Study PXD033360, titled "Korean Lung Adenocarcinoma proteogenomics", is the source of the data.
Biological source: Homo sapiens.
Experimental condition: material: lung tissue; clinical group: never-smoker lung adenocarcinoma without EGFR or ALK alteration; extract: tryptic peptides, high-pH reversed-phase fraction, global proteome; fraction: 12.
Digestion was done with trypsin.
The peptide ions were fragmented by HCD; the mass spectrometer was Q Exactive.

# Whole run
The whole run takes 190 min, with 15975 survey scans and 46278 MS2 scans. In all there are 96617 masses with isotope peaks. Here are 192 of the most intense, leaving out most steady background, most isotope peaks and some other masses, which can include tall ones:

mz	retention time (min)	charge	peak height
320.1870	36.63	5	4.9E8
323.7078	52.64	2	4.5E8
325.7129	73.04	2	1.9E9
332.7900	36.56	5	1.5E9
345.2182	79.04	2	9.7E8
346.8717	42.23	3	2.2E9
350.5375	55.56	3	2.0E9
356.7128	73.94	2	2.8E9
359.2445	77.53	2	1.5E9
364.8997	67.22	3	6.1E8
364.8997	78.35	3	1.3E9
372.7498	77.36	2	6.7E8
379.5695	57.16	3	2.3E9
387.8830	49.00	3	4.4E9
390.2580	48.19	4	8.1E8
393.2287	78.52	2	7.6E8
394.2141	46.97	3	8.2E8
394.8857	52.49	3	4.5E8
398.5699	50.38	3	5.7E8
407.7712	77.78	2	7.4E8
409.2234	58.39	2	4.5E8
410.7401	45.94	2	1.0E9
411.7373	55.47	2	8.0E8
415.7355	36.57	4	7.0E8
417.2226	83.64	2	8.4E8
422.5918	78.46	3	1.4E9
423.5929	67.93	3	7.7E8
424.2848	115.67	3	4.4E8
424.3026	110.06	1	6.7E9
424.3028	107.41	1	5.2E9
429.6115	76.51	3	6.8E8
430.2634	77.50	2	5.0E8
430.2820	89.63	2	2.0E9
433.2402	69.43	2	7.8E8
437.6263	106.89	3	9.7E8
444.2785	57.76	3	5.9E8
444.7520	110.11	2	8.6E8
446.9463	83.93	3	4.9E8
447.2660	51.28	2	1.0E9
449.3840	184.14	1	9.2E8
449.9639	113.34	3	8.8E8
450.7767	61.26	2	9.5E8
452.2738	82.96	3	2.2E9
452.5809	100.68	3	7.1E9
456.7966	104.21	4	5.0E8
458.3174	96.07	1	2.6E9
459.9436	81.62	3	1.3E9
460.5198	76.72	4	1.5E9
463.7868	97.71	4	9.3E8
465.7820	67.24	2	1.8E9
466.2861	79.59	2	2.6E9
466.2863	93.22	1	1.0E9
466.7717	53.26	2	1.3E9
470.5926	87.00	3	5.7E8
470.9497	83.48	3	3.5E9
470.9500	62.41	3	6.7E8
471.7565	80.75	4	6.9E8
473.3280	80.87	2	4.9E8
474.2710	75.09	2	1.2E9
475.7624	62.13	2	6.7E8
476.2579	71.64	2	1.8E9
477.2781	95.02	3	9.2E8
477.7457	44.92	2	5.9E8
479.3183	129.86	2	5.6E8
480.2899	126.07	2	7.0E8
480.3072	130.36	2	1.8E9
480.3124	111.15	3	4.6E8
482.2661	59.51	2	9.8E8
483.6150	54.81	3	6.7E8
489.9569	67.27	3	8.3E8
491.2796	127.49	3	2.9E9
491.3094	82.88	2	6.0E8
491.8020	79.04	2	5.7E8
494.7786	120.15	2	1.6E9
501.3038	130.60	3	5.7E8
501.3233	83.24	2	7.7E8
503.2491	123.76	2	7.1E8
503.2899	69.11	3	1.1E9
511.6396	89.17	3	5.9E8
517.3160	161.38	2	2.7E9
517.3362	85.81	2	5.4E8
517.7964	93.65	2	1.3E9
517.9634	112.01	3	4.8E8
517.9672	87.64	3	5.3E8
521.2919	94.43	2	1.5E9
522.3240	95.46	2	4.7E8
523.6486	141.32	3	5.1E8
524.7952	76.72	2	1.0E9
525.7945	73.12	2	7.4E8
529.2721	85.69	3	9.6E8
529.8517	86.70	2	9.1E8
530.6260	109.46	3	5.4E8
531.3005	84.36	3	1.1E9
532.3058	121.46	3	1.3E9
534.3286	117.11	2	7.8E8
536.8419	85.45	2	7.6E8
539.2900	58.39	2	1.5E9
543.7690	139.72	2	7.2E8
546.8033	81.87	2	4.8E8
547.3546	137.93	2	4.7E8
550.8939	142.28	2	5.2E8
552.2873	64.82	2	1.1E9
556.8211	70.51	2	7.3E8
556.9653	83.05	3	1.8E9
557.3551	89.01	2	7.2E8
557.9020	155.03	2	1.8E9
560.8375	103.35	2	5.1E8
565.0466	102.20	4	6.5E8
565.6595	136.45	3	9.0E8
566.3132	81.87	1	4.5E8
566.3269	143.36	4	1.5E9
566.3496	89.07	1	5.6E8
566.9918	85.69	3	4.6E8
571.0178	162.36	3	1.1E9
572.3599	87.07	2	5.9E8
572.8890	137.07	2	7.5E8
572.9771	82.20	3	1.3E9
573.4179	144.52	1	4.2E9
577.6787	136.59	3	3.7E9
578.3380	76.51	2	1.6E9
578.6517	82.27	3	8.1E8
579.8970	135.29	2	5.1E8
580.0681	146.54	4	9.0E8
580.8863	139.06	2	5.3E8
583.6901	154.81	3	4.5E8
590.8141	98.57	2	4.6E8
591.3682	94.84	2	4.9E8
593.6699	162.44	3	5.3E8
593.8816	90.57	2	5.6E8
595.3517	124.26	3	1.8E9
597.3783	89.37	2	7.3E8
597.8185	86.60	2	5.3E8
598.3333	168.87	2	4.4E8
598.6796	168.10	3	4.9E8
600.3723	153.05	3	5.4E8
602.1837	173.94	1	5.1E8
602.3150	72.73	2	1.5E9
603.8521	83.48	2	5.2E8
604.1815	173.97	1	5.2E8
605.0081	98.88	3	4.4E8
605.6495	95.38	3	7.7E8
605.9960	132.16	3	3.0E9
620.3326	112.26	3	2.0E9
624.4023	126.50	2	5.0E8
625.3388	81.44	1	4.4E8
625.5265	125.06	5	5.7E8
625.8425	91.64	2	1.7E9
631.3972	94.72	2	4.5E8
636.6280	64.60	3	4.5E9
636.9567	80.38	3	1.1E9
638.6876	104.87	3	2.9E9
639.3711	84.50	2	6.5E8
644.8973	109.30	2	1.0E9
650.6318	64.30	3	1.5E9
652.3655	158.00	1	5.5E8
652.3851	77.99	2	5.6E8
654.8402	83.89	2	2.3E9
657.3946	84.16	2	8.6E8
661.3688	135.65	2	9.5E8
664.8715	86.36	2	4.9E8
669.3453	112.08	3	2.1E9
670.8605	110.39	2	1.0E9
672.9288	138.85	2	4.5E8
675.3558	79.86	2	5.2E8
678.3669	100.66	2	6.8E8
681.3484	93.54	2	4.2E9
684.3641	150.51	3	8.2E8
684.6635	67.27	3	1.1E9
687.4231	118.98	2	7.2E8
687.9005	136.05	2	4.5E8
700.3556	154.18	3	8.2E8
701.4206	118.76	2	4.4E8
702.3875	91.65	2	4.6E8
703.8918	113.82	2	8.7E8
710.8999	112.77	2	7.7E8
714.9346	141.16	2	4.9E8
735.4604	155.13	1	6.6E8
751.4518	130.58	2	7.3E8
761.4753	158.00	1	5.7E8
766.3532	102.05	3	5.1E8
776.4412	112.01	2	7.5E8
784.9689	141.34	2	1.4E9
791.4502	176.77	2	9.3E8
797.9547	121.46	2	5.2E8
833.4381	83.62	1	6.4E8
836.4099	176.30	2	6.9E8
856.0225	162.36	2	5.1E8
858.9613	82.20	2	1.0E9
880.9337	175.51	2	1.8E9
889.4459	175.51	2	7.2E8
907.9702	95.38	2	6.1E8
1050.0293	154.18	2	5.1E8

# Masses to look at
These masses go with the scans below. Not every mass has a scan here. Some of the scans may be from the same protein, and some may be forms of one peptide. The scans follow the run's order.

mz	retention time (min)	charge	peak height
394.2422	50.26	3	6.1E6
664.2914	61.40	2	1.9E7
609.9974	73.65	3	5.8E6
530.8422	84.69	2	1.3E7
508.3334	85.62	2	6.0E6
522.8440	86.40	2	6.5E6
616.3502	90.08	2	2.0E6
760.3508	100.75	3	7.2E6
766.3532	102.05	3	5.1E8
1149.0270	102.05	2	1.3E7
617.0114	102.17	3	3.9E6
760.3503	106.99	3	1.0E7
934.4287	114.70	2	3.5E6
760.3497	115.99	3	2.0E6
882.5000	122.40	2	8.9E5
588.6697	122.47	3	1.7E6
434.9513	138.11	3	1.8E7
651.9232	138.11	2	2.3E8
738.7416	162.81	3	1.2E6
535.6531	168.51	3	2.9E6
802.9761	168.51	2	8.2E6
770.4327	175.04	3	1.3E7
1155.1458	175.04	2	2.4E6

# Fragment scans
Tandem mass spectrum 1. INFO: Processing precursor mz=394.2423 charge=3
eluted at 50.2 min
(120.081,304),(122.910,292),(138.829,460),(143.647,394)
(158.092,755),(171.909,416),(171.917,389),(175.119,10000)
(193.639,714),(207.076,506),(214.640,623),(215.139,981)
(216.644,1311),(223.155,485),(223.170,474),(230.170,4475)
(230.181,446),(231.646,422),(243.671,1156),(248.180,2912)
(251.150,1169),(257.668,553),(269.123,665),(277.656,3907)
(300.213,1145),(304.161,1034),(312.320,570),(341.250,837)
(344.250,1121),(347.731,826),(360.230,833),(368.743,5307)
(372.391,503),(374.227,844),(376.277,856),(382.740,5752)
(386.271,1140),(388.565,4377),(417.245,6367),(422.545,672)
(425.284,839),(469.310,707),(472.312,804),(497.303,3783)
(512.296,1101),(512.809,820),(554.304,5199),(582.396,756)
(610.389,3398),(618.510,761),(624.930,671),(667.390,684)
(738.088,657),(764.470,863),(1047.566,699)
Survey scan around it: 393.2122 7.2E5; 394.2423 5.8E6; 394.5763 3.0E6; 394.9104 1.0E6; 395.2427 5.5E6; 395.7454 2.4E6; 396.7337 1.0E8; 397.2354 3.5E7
Ions assigned:
ion	m/z
y1 +R	175.119
y2 +E	304.161
y3 +L	417.245
y4 +H	554.304
y4^2+	277.656
y5 +L	667.390
b1 +[TMT6plex]-R	386.271
b1^2+	193.639
b2^2+ +Q	257.668
b4 +LH	764.470
b4^2+	382.740
y1-NH3	158.092
b2-NH3	497.303
b3-NH3	610.389
b4-NH3^2+	374.227
parent-NH3^3+	388.565
LH-CO internal	223.155
LH internal	251.150
cleaved tag	230.170
Best match: [TMT6plex]-RQLHLER
Confidence: secure
From: GRIP1-associated protein 1 (GRIPAP1, Q4V328)

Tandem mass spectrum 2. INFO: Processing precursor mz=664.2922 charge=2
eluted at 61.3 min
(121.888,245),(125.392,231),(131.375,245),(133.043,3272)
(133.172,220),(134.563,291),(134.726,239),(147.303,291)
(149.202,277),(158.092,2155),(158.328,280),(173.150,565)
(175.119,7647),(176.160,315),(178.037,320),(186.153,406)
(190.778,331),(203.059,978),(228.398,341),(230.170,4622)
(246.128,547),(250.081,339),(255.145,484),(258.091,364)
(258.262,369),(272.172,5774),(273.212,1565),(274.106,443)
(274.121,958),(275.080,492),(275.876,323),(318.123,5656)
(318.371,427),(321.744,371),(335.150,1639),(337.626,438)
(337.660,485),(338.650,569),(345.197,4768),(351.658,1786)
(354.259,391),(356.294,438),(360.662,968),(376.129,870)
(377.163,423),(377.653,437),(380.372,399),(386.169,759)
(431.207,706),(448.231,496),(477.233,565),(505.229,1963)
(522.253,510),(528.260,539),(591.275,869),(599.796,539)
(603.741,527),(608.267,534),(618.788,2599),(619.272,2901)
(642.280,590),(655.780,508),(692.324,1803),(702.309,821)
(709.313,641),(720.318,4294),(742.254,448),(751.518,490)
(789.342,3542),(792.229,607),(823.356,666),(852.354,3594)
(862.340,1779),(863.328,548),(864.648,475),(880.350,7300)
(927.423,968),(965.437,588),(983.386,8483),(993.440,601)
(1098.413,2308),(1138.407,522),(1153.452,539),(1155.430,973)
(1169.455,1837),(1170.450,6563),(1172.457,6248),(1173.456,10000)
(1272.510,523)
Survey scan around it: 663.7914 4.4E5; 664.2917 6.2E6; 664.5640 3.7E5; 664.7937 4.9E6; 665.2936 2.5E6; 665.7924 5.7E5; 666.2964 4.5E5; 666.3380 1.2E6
Ions assigned:
ion	m/z
y1 +R	175.119
y2 +C[Carbamidomethyl]	335.150
y3 +I	448.231
y4 +C[Carbamidomethyl]	608.267
y5 +T	709.313
y6 +N	823.356
y7 +C[Carbamidomethyl]	983.386
b1 +[TMT6plex]-D	345.197
b2 +C[Carbamidomethyl]	505.229
b3 +N	619.272
b4 +T	720.318
b5 +C[Carbamidomethyl]	880.350
b6 +I	993.440
b7 +C[Carbamidomethyl]	1153.452
y1-NH3	158.092
y2-NH3	318.123
y3-NH3	431.207
b4-H2O	702.309
b5-H2O	862.340
b5-NH3	863.328
a2	477.233
a3	591.275
a4	692.324
a5	852.354
a6	965.437
parent-NH3^2+	655.780
C[Carbamidomethyl]I-CO internal	246.128
C[Carbamidomethyl]I internal	274.121
C[Carbamidomethyl]N internal	275.080
C[Carbamidomethyl]NT internal	376.129
C(cam) immonium	133.043
cleaved tag	230.170
Best match: [TMT6plex]-DC[Carbamidomethyl]NTC[Carbamidomethyl]IC[Carbamidomethyl]R
Confidence: secure
From: von Willebrand factor (VWF, P04275)

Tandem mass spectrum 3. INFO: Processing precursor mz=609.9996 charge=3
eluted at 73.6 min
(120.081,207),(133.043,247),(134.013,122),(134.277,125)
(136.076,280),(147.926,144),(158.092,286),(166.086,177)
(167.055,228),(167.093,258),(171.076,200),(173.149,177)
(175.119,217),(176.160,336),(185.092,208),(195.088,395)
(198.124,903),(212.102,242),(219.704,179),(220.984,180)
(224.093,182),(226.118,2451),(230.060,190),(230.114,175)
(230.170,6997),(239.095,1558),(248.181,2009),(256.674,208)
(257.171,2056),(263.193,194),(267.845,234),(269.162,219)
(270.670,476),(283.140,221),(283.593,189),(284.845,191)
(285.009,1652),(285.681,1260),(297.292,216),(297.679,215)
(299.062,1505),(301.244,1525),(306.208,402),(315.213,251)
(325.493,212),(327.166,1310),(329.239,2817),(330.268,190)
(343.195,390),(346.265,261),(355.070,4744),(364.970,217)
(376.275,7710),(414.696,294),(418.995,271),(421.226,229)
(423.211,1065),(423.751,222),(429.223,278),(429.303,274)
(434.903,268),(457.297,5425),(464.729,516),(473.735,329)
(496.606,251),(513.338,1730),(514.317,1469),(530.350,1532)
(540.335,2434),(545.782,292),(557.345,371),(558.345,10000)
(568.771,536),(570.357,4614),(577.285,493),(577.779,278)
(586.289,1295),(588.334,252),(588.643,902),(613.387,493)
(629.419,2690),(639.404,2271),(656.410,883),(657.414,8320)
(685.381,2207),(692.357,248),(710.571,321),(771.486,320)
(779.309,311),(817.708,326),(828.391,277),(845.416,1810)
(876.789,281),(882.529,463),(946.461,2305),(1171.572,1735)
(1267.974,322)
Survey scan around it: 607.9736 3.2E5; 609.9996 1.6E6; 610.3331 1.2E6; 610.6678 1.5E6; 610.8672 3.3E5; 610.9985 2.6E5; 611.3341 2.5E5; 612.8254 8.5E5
Ions assigned:
ion	m/z
y1 +K[TMT6plex]	376.275
y2 +H	513.338
y2^2+	257.171
y3 +G	570.357
y3^2+	285.681
y4 +D	685.381
y4^2+	343.195
y5 +C[Carbamidomethyl]	845.416
y5^2+	423.211
y6 +T	946.461
y6^2+	473.735
y8 +PQ	1171.572
y8^2+	586.289
b1 +[TMT6plex]-V	329.239
b2 +Q	457.297
b3 +T	558.345
b4 +V	657.414
b6 +PQ	882.529
y5-NH3	828.391
y5-NH3^2+	414.696
y6-H2O^2+	464.729
y8-H2O^2+	577.285
y8-NH3^2+	577.779
b3-H2O	540.335
b4-H2O	639.404
a1	301.244
a2	429.303
a3	530.350
a4	629.419
GH-CO internal	167.093
GH internal	195.088
PQ-CO internal	198.124
QT-H2O internal	212.102
PQ internal	226.118
QT internal	230.114
PQT internal	327.166
C(cam) immonium	133.043
cleaved tag	230.170
Best match: [TMT6plex]-VQTVPQTC[Carbamidomethyl]DGHK[TMT6plex]
Confidence: secure
From: Pregnancy zone protein (PZP, P20742)

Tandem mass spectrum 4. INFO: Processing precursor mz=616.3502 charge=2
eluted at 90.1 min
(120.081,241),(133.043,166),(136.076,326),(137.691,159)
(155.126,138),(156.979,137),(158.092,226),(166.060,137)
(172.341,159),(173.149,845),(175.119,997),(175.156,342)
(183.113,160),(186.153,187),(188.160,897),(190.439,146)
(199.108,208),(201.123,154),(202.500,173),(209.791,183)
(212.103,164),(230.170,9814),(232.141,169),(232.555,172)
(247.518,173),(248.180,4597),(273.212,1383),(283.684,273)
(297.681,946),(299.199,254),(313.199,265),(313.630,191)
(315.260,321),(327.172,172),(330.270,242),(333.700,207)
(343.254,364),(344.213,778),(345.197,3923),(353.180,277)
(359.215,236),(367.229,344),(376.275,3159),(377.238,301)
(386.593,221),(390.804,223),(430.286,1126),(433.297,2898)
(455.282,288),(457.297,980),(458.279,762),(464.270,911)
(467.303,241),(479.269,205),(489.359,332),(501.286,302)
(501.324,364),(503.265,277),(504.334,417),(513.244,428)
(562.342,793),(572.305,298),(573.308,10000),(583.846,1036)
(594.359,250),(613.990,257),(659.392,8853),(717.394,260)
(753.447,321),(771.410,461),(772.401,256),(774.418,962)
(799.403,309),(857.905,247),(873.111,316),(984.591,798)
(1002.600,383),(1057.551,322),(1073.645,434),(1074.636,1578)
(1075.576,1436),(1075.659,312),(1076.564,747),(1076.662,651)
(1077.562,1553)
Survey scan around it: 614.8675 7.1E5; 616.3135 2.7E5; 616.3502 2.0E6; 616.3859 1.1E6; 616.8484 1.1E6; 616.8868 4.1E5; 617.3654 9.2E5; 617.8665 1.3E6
Ions assigned:
ion	m/z
y1 +K[TMT6plex]	376.275
y2 +G	433.297
y3 +E	562.342
y4 +P	659.392
y5 +D	774.418
b1 +[TMT6plex]-D	345.197
b2 +I	458.279
b3 +D	573.308
b5 +PE	799.403
a2	430.286
a5	771.410
cleaved tag	230.170
Best match: [TMT6plex]-DIDPEGK[TMT6plex]
Confidence: secure
From: DNA-directed RNA polymerases I, II, and III subunit RPABC3 (POLR2H, P52434)

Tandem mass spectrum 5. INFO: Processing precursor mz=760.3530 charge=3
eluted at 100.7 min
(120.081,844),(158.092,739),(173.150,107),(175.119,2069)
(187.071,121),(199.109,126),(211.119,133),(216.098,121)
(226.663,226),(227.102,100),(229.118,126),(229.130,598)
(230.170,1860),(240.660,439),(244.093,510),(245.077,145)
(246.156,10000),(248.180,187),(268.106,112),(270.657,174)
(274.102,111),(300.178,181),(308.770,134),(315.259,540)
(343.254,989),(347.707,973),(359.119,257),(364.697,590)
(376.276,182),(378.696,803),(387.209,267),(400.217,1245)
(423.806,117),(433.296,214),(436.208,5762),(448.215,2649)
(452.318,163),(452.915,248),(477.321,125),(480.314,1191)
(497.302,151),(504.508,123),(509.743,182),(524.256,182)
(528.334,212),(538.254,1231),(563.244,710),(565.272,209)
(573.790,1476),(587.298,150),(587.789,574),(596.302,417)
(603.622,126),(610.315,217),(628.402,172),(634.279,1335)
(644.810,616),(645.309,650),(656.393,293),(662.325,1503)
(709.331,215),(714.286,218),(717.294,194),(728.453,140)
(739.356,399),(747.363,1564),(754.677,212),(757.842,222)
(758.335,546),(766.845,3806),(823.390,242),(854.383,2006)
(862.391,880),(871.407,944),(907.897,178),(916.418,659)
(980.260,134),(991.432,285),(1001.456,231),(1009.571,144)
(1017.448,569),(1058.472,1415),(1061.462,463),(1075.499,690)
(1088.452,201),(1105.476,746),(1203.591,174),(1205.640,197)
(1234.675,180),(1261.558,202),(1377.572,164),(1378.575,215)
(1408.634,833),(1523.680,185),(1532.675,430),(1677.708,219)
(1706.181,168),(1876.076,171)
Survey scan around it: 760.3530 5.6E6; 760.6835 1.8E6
Ions assigned:
ion	m/z
y1 +R	175.119
y2 +A	246.156
y4 +SD	448.215
y5 +D	563.244
y6 +A	634.279
y7 +L	747.363
y8 +D	862.391
y9 +E	991.432
y10 +N	1105.476
y12 +GV	1261.558
y13 +F	1408.634
b3^2+ +[TMT6plex]-GD[Dehydrated]R	270.657
b5^2+ +SE	378.696
b6 +D	871.407
b6^2+	436.208
b7^2+ +F	509.743
b8 +G	1075.499
b8^2+	538.254
b9^2+ +V	587.789
b10^2+ +N	644.810
b11^2+ +E	709.331
b12 +D	1532.675
b12^2+	766.845
b13^2+ +L	823.390
b15^2+ +AD	916.418
b17^2+ +SD	1017.448
y1-NH3	158.092
y2-NH3	229.130
y4-NH3^2+	216.098
y10-NH3	1088.452
b4-NH3	610.315
b5-NH3	739.356
b6-NH3	854.383
b7-NH3	1001.456
b8-NH3	1058.472
b12-H2O^2+	757.842
b12-NH3^2+	758.335
b15-NH3^2+	907.897
parent-NH3^3+	754.677
AD internal	187.071
DL internal	229.118
NE internal	244.093
ED internal	245.077
ADS internal	274.102
NED internal	359.119
F immonium	120.081
cleaved tag	230.170
b10^2+ M+1	645.309
Best match: [TMT6plex]-GD[Dehydrated]RSEDFGVNEDLADSDAR
Confidence: favoured
Next best: [TMT6plex]-GDRS[Dehydrated]EDFGVNEDLADSDAR (outside chance)
These differ only in where the modification sits.
From: Annexin A1 (ANXA1, P04083)

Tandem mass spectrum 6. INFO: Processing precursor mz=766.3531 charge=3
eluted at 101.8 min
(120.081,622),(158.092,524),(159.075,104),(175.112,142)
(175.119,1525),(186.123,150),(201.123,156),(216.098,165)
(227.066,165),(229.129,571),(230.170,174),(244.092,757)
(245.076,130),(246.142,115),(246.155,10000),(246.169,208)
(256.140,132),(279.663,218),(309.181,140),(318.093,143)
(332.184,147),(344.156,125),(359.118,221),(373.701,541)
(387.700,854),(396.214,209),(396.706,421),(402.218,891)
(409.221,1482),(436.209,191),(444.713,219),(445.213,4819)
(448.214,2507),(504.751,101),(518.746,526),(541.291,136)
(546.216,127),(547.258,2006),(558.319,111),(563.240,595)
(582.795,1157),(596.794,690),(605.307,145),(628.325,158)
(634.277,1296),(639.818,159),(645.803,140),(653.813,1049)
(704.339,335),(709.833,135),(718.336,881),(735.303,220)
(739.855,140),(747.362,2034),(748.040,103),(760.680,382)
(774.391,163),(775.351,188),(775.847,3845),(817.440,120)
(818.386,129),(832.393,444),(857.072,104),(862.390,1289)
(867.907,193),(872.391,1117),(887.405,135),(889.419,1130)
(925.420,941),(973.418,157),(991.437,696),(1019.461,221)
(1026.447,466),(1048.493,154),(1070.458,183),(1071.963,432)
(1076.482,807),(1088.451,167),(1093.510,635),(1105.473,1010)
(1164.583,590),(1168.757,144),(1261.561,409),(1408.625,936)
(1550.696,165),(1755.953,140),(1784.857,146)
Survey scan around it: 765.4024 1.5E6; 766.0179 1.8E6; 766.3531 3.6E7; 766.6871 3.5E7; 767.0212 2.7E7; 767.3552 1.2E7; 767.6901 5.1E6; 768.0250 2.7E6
Ions assigned:
ion	m/z
y1 +R	175.119
y2 +A	246.155
y4 +SD	448.214
y5 +D	563.240
y6 +A	634.277
y7 +L	747.362
y8 +D	862.390
y9 +E	991.437
y10 +N	1105.473
y12 +GV	1261.561
y13 +F	1408.625
b2 +[TMT6plex]-GD	402.218
b3 +R	558.319
b3^2+	279.663
b5 +SE	774.391
b5^2+	387.700
b6 +D	889.419
b6^2+	445.213
b7^2+ +F	518.746
b8 +G	1093.510
b8^2+	547.258
b9^2+ +V	596.794
b10^2+ +N	653.813
b11^2+ +E	718.336
b12 +D	1550.696
b12^2+	775.847
b13^2+ +L	832.393
b14^2+ +A	867.907
b15^2+ +D	925.420
b17^2+ +SD	1026.447
y1-NH3	158.092
y2-NH3	229.129
y3-NH3	344.156
y4-NH3^2+	216.098
y5-NH3	546.216
y9-H2O	973.418
y10-NH3	1088.451
b3-NH3	541.291
b4-NH3	628.325
b6-NH3	872.391
b6-H2O^2+	436.209
b7-NH3	1019.461
b8-NH3	1076.482
parent-NH3^3+	760.680
ED-H2O internal	227.066
NE internal	244.092
ED internal	245.076
DSD internal	318.093
NED internal	359.118
F immonium	120.081
cleaved tag	230.170
Best match: [TMT6plex]-GDRSEDFGVNEDLADSDAR
Confidence: secure
From: Annexin A1 (ANXA1, P04083)

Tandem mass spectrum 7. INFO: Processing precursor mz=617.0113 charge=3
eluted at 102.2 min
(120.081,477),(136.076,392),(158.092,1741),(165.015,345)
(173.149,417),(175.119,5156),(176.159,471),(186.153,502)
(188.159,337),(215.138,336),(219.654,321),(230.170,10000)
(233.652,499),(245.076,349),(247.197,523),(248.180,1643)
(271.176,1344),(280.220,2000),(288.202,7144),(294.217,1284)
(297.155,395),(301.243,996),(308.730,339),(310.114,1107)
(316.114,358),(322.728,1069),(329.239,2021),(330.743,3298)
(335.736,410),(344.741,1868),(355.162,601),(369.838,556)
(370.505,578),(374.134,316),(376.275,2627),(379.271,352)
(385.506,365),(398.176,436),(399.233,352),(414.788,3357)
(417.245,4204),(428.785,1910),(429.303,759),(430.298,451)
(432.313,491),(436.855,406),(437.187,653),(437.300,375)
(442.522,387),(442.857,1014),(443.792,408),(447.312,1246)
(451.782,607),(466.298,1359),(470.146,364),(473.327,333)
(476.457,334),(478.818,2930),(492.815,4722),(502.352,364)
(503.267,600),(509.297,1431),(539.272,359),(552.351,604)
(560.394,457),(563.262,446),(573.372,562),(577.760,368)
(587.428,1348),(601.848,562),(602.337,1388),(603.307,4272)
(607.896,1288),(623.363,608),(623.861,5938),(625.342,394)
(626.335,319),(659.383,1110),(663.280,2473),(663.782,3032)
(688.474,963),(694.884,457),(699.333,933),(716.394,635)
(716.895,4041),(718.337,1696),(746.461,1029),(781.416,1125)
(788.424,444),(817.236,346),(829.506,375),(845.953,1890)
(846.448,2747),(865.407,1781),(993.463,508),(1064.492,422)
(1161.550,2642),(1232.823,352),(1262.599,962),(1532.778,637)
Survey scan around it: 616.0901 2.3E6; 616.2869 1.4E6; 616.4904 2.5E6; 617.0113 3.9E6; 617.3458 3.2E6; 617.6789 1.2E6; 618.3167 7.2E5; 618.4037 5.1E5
Ions assigned:
ion	m/z
y1 +R	175.119
y2 +L	288.202
y3 +E	417.245
y5 +AD	603.307
y6 +D	718.337
y7 +F	865.407
y8 +Q	993.463
y9 +A	1064.492
y10 +P	1161.550
y11 +T	1262.599
b1 +[TMT6plex]-K[TMT6plex]	587.428
b1^2+	294.217
b2 +T	688.474
b2^2+	344.741
b4^2+ +PA	428.785
b5^2+ +Q	492.815
b7^2+ +FD	623.861
b8^2+ +A	659.383
b9^2+ +D	716.895
b10^2+ +E	781.416
y1-NH3	158.092
y2-NH3	271.176
y3-H2O	399.233
b2-H2O^2+	335.736
DE internal	245.076
PAQ internal	297.155
ADE internal	316.114
F immonium	120.081
cleaved tag	230.170
Best match: [TMT6plex]-K[TMT6plex]TPAQFDADELR
Confidence: secure
From: Annexin A1 (ANXA1, P04083)

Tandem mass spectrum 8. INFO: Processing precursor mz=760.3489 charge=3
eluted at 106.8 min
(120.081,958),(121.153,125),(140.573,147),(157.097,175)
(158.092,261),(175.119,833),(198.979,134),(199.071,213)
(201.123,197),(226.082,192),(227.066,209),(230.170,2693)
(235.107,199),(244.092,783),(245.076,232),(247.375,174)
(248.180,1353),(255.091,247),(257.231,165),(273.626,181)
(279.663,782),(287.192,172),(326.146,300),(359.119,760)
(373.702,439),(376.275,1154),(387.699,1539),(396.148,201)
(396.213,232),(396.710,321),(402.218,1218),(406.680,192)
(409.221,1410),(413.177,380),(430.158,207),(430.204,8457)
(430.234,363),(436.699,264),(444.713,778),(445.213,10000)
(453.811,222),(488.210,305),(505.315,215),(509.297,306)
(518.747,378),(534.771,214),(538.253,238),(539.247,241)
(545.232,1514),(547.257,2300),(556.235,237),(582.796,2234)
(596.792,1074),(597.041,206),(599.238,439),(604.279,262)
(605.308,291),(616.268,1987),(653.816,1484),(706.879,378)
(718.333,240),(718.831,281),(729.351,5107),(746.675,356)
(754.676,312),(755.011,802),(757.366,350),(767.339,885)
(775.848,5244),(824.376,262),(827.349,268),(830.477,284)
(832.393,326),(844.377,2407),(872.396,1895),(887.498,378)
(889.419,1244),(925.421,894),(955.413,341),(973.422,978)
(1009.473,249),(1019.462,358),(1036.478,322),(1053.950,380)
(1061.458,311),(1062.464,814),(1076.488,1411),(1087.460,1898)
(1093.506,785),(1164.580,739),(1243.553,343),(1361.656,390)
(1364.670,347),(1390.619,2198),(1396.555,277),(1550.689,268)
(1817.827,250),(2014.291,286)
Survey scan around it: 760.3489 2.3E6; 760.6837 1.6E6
Against scan 6, this peptide measures about 18.01 Da lighter. Recurring here: scan 6's b9^2+, b10^2+, b11^2+, b12, b12^2+, b13^2+, b15^2+ and y1. Moved by the same mass: scan 6's y4 to 430.204, y5 to 545.232, y6 to 616.268, y7 to 729.351, y8 to 844.377.
Ions assigned:
ion	m/z
y1 +R	175.119
y4 +SD[Dehydrated]A	430.204
y5 +D	545.232
y6 +A	616.268
y7 +L	729.351
y8 +D	844.377
y9 +E	973.422
y10 +N	1087.460
y12 +GV	1243.553
y13 +F	1390.619
b1 +[TMT6plex]-G	287.192
b2 +D	402.218
b3^2+ +R	279.663
b5^2+ +SE	387.699
b6 +D	889.419
b6^2+	445.213
b7^2+ +F	518.747
b8 +G	1093.506
b8^2+	547.257
b9^2+ +V	596.792
b10^2+ +N	653.816
b11^2+ +E	718.333
b12 +D	1550.689
b12^2+	775.848
b13^2+ +L	832.393
b15^2+ +AD	925.421
y1-NH3	158.092
y3-NH3	326.146
y4-NH3	413.177
y6-NH3	599.238
y8-NH3	827.349
y9-H2O	955.413
b5-NH3	757.366
b6-NH3	872.396
b6-NH3^2+	436.699
b7-NH3	1019.462
b8-NH3	1076.488
b8-H2O^2+	538.253
b12-NH3^2+	767.339
parent-NH3^3+	754.676
GV internal	157.097
NE-H2O internal	226.082
ED-H2O internal	227.066
NE internal	244.092
ED internal	245.076
NED internal	359.119
DRSE internal	488.210
F immonium	120.081
cleaved tag	230.170
b11^2+ M+1	718.831
parent-NH3^3+ M+1	755.011
Best match: [TMT6plex]-GDRSEDFGVNEDLADSD[Dehydrated]AR
Confidence: probable
From: Annexin A1 (ANXA1, P04083)

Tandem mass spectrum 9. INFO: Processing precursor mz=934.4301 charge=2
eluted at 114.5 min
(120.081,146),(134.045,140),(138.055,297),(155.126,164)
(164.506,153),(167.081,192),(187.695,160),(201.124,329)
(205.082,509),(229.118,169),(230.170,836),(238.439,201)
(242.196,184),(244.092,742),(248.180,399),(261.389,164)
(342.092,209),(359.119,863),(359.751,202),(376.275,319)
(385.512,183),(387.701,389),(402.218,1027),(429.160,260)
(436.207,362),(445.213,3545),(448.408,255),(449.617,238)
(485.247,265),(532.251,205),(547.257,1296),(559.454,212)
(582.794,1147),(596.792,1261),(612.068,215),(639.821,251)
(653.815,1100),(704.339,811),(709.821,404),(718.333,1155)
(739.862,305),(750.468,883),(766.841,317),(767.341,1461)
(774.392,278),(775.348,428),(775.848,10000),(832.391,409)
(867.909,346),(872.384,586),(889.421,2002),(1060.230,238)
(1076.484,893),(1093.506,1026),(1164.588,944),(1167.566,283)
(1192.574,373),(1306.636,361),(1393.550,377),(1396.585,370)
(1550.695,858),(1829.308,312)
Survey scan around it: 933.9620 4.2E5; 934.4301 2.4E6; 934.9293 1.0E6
Relative to scan 6, this peptide measures about 429.19 Da lighter. Recurring here: that scan's b8^2+, b9^2+, b10^2+, b11^2+, b12, b12^2+, b13^2+ and b14^2+. Shifted by that mass: scan 6's y5 to 134.045 (y1 here), y6 to 205.082 (y2 here).
Ions assigned:
ion	m/z
y1 +D	134.045
y2 +A	205.082
y7	775.348
b2 +[TMT6plex]-GD	402.218
b5 +RSE	774.392
b6 +D	889.421
b8 +FG	1093.506
b8^2+	547.257
b9 +V	1192.574
b9^2+	596.792
b10^2+ +N	653.815
b11^2+ +E	718.333
b12 +D	1550.695
b12^2+	775.848
b13^2+ +L	832.391
b14^2+ +A	867.909
b6-NH3	872.384
b8-NH3	1076.484
b11-NH3^2+	709.821
b12-H2O^2+	766.841
b12-NH3^2+	767.341
a9	1164.588
DL-CO internal	201.124
DL internal	229.118
NE internal	244.092
NED internal	359.119
F immonium	120.081
cleaved tag	230.170
Best match: [TMT6plex]-GDRSEDFGVNEDLAD
Confidence: secure
From: Annexin A1 (ANXA1, P04083)

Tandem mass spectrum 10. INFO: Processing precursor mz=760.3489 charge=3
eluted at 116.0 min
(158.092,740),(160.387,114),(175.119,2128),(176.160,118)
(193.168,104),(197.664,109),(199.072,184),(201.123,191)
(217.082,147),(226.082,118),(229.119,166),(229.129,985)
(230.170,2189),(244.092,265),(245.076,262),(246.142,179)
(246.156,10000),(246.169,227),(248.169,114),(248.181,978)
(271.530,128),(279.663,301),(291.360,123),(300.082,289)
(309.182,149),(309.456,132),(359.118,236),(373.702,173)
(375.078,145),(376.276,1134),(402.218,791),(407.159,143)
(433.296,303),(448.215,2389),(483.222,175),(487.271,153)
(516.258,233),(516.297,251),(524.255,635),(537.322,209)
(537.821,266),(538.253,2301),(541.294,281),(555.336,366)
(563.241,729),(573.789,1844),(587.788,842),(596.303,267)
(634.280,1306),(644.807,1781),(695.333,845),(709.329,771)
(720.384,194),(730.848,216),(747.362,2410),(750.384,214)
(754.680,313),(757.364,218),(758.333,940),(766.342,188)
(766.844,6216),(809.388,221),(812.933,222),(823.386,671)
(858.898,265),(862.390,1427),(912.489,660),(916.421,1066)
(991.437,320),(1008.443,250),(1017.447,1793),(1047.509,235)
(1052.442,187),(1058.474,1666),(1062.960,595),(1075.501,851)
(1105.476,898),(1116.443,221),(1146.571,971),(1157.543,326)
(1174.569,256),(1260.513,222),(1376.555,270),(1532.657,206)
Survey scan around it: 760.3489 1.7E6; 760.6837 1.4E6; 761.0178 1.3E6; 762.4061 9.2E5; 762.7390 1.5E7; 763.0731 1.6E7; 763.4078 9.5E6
Same precursor as scan 8, but 9 min later. A modification may sit on another residue here, which would move the fragments between the two sites. Shared peaks include scan 8's b2, b3^2+ and y1.
Ions assigned:
ion	m/z
y1 +R	175.119
y2 +A	246.156
y4 +SD	448.215
y5 +D	563.241
y6 +A	634.280
y7 +L	747.362
y8 +D	862.390
y9 +E	991.437
y10 +N	1105.476
b2 +[TMT6plex]-GD	402.218
b3^2+ +R	279.663
b8	1075.501
b8^2+	538.253
b9 +V	1174.569
b9^2+	587.788
b10^2+ +N	644.807
b11^2+ +E	709.329
b12^2+ +D	766.844
b13^2+ +L	823.386
b14^2+ +A	858.898
b15^2+ +D	916.421
b17^2+ +SD	1017.447
y1-NH3	158.092
y2-NH3	229.129
b3-NH3	541.294
b5-NH3	757.364
b8-NH3	1058.474
b9-NH3	1157.543
b12-NH3^2+	758.333
b17-H2O^2+	1008.443
a8	1047.509
a9	1146.571
parent-NH3^3+	754.680
SE-H2O internal	199.072
DL-CO internal	201.123
SE internal	217.082
NE-H2O internal	226.082
DL internal	229.119
NE internal	244.092
ED internal	245.076
NED internal	359.118
cleaved tag	230.170
Best match: [TMT6plex]-GDRSED[Dehydrated]FGVNEDLADSDAR
Confidence: favoured
Next best: [TMT6plex]-GDRS[Dehydrated]EDFGVNEDLADSDAR (outside chance); [TMT6plex]-GDRSE[Dehydrated]DFGVNEDLADSDAR (outside chance)
These differ only in where the modification sits.
From: Annexin A1 (ANXA1, P04083)

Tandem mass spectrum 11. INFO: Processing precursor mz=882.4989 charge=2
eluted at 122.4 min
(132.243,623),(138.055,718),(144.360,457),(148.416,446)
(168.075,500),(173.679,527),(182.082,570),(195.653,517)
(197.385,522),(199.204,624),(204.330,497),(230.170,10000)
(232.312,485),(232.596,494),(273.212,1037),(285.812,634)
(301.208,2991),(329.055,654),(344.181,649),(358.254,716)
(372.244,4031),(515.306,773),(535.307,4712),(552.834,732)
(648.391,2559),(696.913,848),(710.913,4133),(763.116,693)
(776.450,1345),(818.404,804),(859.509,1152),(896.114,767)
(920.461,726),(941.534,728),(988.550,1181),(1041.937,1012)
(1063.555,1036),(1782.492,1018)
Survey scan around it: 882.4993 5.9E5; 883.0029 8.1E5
Ions assigned:
ion	m/z
y3 +PLD	344.181
y6 +TGK[TMT6plex]	859.509
y7 +E	988.550
b1 +[TMT6plex]-A	301.208
b2 +A	372.244
b3 +Y	535.307
b4 +L	648.391
b5 +Q	776.450
b8 +ETG	1063.555
b9^2+ +K[TMT6plex]	710.913
a1	273.212
cleaved tag	230.170
Best match: [TMT6plex]-AAYLQETGK[TMT6plex]PLD
Confidence: secure
From: Annexin A1 (ANXA1, P04083)

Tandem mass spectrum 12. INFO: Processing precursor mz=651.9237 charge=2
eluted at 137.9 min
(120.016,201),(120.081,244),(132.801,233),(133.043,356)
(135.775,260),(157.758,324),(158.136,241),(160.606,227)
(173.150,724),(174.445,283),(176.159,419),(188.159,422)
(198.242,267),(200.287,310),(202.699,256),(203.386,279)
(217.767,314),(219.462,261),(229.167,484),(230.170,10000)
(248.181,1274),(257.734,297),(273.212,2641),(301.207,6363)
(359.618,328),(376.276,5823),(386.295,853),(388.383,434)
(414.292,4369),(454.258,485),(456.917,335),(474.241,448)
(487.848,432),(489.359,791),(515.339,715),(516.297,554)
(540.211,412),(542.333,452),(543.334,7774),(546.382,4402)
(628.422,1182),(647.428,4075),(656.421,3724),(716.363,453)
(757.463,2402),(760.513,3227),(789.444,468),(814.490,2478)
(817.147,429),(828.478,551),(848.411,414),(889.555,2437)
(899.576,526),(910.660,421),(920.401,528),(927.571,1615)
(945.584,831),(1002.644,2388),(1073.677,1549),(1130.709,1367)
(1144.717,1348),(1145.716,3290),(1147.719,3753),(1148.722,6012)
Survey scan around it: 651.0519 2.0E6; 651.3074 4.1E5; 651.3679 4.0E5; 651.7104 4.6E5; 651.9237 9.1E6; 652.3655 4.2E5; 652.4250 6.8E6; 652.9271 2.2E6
Ions assigned:
ion	m/z
y1 +K[TMT6plex]	376.276
y2 +L	489.359
y3 +G	546.382
y4 +T	647.428
y5 +L	760.513
y6 +E	889.555
y7 +L	1002.644
b1 +[TMT6plex]-A	301.207
b2 +L	414.292
b3 +E	543.334
b4 +L	656.421
b5 +T	757.463
b6 +G	814.490
b7 +L	927.571
a1	273.212
a2	386.295
a3	515.339
a4	628.422
a7	899.576
cleaved tag	230.170
Best match: [TMT6plex]-ALELTGLK[TMT6plex]
Confidence: secure
From: Nucleolin (NCL, P19338)

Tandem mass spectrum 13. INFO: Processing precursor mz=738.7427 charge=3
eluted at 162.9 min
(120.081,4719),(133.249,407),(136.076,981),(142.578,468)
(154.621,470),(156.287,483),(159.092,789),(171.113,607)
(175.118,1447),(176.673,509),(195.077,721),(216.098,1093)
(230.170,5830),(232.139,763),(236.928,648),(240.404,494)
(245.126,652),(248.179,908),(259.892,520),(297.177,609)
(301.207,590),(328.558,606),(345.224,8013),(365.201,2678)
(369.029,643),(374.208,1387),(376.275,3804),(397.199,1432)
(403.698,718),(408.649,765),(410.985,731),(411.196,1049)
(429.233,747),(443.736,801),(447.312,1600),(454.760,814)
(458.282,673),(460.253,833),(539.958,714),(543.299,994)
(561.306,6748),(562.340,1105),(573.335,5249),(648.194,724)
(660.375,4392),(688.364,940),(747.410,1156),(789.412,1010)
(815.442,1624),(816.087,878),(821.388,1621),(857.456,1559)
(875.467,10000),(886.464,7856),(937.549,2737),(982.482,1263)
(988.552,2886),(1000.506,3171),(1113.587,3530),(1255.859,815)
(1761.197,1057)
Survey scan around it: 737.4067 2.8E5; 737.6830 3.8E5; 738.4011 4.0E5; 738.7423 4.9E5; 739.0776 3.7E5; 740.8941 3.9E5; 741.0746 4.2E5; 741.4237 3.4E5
Ions assigned:
ion	m/z
y1 +R	175.118
y2 +G	232.139
y3 +I	345.224
y5 +LD	573.335
y6 +D	688.364
y7 +T	789.412
y8 +P	886.464
y8^2+	443.736
y9 +N	1000.506
y10 +I	1113.587
b2 +[TMT6plex]-ET	460.253
b3 +T	561.306
b4 +V	660.375
b5 +S	747.410
b6 +Q	875.467
b7 +L	988.552
y9-H2O	982.482
b3-H2O	543.299
b6-H2O	857.456
IG internal	171.113
SQ internal	216.098
cleaved tag	230.170
Best match: [TMT6plex]-ETTVSQLLINPTDLDIGR
Confidence: secure
From: Kin of IRRE-like protein 1 (KIRREL1, Q96J84)

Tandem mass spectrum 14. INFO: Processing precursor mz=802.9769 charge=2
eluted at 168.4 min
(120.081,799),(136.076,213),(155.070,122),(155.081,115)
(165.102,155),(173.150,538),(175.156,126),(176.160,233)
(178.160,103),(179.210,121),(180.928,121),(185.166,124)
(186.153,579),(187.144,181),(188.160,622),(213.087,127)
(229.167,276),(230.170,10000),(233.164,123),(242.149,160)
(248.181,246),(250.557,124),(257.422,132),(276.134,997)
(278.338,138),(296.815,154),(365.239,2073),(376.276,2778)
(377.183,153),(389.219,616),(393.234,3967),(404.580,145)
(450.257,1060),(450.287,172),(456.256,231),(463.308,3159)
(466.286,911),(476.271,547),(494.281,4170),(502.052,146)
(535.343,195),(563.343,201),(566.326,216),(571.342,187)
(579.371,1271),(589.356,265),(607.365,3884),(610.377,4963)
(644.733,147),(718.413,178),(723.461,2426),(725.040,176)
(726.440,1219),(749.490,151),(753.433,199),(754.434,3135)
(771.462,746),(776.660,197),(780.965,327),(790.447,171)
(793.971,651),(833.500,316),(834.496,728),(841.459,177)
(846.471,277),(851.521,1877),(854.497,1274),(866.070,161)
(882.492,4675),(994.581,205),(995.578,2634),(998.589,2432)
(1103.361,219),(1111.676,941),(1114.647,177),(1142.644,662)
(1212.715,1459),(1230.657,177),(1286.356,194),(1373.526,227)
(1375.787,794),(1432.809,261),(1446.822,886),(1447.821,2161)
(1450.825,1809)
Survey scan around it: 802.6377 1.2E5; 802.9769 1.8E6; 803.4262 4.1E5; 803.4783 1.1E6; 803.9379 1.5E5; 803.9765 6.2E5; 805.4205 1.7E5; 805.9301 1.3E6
Ions assigned:
ion	m/z
y1 +K[TMT6plex]	376.276
y2 +S	463.308
y3 +F	610.377
y4 +I	723.461
y5 +Q	851.521
y6 +F	998.589
y7 +L	1111.676
y8 +T	1212.715
b1 +[TMT6plex]-Y	393.234
b2 +T	494.281
b3 +L	607.365
b4 +F	754.434
b5 +Q	882.492
b6 +I	995.578
b7 +F	1142.644
y5-NH3	834.496
b2-H2O	476.271
b3-H2O	589.356
a1	365.239
a2	466.286
a3	579.371
a4	726.440
a5	854.497
a7	1114.647
parent-H2O^2+	793.971
QI internal	242.149
FQ internal	276.134
LFQ internal	389.219
F immonium	120.081
Y immonium	136.076
cleaved tag	230.170
Best match: [TMT6plex]-YTLFQIFSK[TMT6plex]
Confidence: secure
From: von Willebrand factor (VWF, P04275)

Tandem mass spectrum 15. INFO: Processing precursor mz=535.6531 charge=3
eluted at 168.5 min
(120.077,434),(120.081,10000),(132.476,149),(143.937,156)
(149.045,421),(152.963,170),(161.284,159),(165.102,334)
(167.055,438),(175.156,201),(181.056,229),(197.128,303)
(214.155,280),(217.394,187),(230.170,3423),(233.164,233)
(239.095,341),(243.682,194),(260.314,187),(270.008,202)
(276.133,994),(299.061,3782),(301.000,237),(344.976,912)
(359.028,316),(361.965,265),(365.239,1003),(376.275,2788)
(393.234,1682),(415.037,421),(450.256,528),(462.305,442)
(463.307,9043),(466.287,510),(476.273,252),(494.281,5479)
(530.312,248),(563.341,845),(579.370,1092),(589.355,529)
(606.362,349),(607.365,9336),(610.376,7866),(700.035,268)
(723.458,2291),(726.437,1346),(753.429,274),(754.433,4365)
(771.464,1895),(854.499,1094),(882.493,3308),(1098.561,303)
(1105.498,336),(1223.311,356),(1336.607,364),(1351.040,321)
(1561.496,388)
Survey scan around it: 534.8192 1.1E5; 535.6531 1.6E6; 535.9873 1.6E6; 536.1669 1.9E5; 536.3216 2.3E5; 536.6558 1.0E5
The same neutral mass as scan 14, at another charge and at about the same time. Recurring here: that scan's b2, b3, b4, b5, y1, y2, y3 and y4.
Ions assigned:
ion	m/z
y1 +K[TMT6plex]	376.275
y2 +S	463.307
y3 +F	610.376
y4 +I	723.458
b1 +[TMT6plex]-Y	393.234
b2 +T	494.281
b3 +L	607.365
b4 +F	754.433
b5 +Q	882.493
b2-H2O	476.273
b3-H2O	589.355
a1	365.239
a2	466.287
a3	579.370
a4	726.437
a5	854.499
FQ internal	276.133
F immonium	120.081
cleaved tag	230.170
Best match: [TMT6plex]-YTLFQIFSK[TMT6plex]
Confidence: secure
From: von Willebrand factor (VWF, P04275)

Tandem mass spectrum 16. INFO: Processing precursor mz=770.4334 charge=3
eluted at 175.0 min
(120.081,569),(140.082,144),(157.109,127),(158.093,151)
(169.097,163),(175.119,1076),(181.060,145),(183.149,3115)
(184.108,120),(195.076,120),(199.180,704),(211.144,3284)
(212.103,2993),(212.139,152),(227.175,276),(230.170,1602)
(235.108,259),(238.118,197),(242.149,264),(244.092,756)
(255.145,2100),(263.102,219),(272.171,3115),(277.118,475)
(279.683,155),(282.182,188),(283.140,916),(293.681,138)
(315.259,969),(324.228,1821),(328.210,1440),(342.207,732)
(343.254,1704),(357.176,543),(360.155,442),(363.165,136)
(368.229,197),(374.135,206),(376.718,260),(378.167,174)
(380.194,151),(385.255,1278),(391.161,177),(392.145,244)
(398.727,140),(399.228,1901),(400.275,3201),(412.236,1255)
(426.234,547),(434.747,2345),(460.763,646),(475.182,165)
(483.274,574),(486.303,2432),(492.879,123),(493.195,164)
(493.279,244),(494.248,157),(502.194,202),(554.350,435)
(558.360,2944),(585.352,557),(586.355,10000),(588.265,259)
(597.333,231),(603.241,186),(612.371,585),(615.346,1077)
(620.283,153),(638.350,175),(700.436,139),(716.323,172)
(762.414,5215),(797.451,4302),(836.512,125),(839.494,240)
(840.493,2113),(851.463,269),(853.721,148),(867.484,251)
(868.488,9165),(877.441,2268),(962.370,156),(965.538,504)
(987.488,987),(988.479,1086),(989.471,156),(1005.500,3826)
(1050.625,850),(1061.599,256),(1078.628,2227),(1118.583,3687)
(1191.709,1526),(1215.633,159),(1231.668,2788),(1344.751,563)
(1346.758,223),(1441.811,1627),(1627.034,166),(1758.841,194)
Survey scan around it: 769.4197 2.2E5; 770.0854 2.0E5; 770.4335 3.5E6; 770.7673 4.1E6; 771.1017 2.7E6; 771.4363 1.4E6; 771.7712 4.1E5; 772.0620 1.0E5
Ions assigned:
ion	m/z
y1 +R	175.119
y2 +P	272.171
y3 +L	385.255
y4 +T	486.303
y5 +E	615.346
y6 +F	762.414
y7 +D	877.441
y8 +Q	1005.500
y9 +I	1118.583
y10 +L	1231.668
y11 +I	1344.751
y12 +P	1441.811
b1 +[TMT6plex]-I	343.254
b2 +G	400.275
b3 +W	586.355
b5 +PN	797.451
b6 +A	868.488
b7 +P	965.538
b8 +I	1078.628
b9 +L	1191.709
y1-H2O	157.109
y1-NH3	158.093
y2-NH3	255.145
y3-NH3	368.229
y5-H2O	597.333
y8-H2O	987.488
y8-NH3	988.479
y8-H2O^2+	494.248
b6-NH3	851.463
b8-NH3	1061.599
a1	315.259
a3	558.360
a6	840.493
a8	1050.625
AP internal	169.097
PI-CO internal	183.149
PN-CO internal	184.108
IL-CO internal	199.180
PI internal	211.144
PN internal	212.103
IL internal	227.175
DF-CO internal	235.108
IQ internal	242.149
QD internal	244.092
DF internal	263.102
FE internal	277.118
API internal	282.182
PNA internal	283.140
PIL internal	324.228
IQD internal	357.176
FET-H2O internal	360.155
DFE-H2O internal	374.135
FET internal	378.167
PNAP internal	380.194
QDF internal	391.161
DFE internal	392.145
DFET internal	493.195
PNAPI internal	493.279
F immonium	120.081
cleaved tag	230.170
Best match: [TMT6plex]-IGWPNAPILIQDFETLPR
Confidence: secure
From: von Willebrand factor (VWF, P04275)

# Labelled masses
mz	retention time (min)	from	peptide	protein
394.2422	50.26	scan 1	[TMT6plex]-RQLHLER	GRIPAP1
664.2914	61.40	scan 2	[TMT6plex]-DC[Carbamidomethyl]NTC[Carbamidomethyl]IC[Carbamidomethyl]R	VWF
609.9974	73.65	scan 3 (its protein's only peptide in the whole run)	[TMT6plex]-VQTVPQTC[Carbamidomethyl]DGHK[TMT6plex]	PZP (rests on one peptide)
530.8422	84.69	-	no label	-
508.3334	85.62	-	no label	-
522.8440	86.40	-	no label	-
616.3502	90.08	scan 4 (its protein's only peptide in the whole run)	[TMT6plex]-DIDPEGK[TMT6plex]	POLR2H (rests on one peptide)
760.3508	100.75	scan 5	[TMT6plex]-GD[Dehydrated]RSEDFGVNEDLADSDAR (site uncertain)	ANXA1
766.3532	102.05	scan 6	[TMT6plex]-GDRSEDFGVNEDLADSDAR	ANXA1
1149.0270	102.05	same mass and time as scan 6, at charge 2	[TMT6plex]-GDRSEDFGVNEDLADSDAR	ANXA1
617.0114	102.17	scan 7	[TMT6plex]-K[TMT6plex]TPAQFDADELR	ANXA1
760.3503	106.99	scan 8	[TMT6plex]-GDRSEDFGVNEDLADSD[Dehydrated]AR	ANXA1
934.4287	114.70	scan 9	[TMT6plex]-GDRSEDFGVNEDLAD	ANXA1
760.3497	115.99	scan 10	[TMT6plex]-GDRSED[Dehydrated]FGVNEDLADSDAR (site uncertain)	ANXA1
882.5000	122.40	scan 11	[TMT6plex]-AAYLQETGK[TMT6plex]PLD	ANXA1
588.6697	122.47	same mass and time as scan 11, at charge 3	[TMT6plex]-AAYLQETGK[TMT6plex]PLD	ANXA1
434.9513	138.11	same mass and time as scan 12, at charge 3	[TMT6plex]-ALELTGLK[TMT6plex]	NCL
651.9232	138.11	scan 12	[TMT6plex]-ALELTGLK[TMT6plex]	NCL
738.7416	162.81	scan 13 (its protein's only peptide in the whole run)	[TMT6plex]-ETTVSQLLINPTDLDIGR	KIRREL1 (rests on one peptide)
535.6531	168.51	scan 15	[TMT6plex]-YTLFQIFSK[TMT6plex]	VWF
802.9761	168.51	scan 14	[TMT6plex]-YTLFQIFSK[TMT6plex]	VWF
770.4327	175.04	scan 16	[TMT6plex]-IGWPNAPILIQDFETLPR	VWF
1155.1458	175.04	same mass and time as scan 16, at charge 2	[TMT6plex]-IGWPNAPILIQDFETLPR	VWF

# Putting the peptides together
- Scans 2, 14, 15 and 16: 3 peptides of von Willebrand factor (VWF, P04275). These scans cover residues 366-373, 1363-1371 and 1642-1659 of its 2813 residues.
- Scans 5, 6, 7, 8, 9, 10 and 11: 4 peptides of Annexin A1 (ANXA1, P04083). These scans cover residues 82-93, 113-124 and 186-204 of its 346 residues.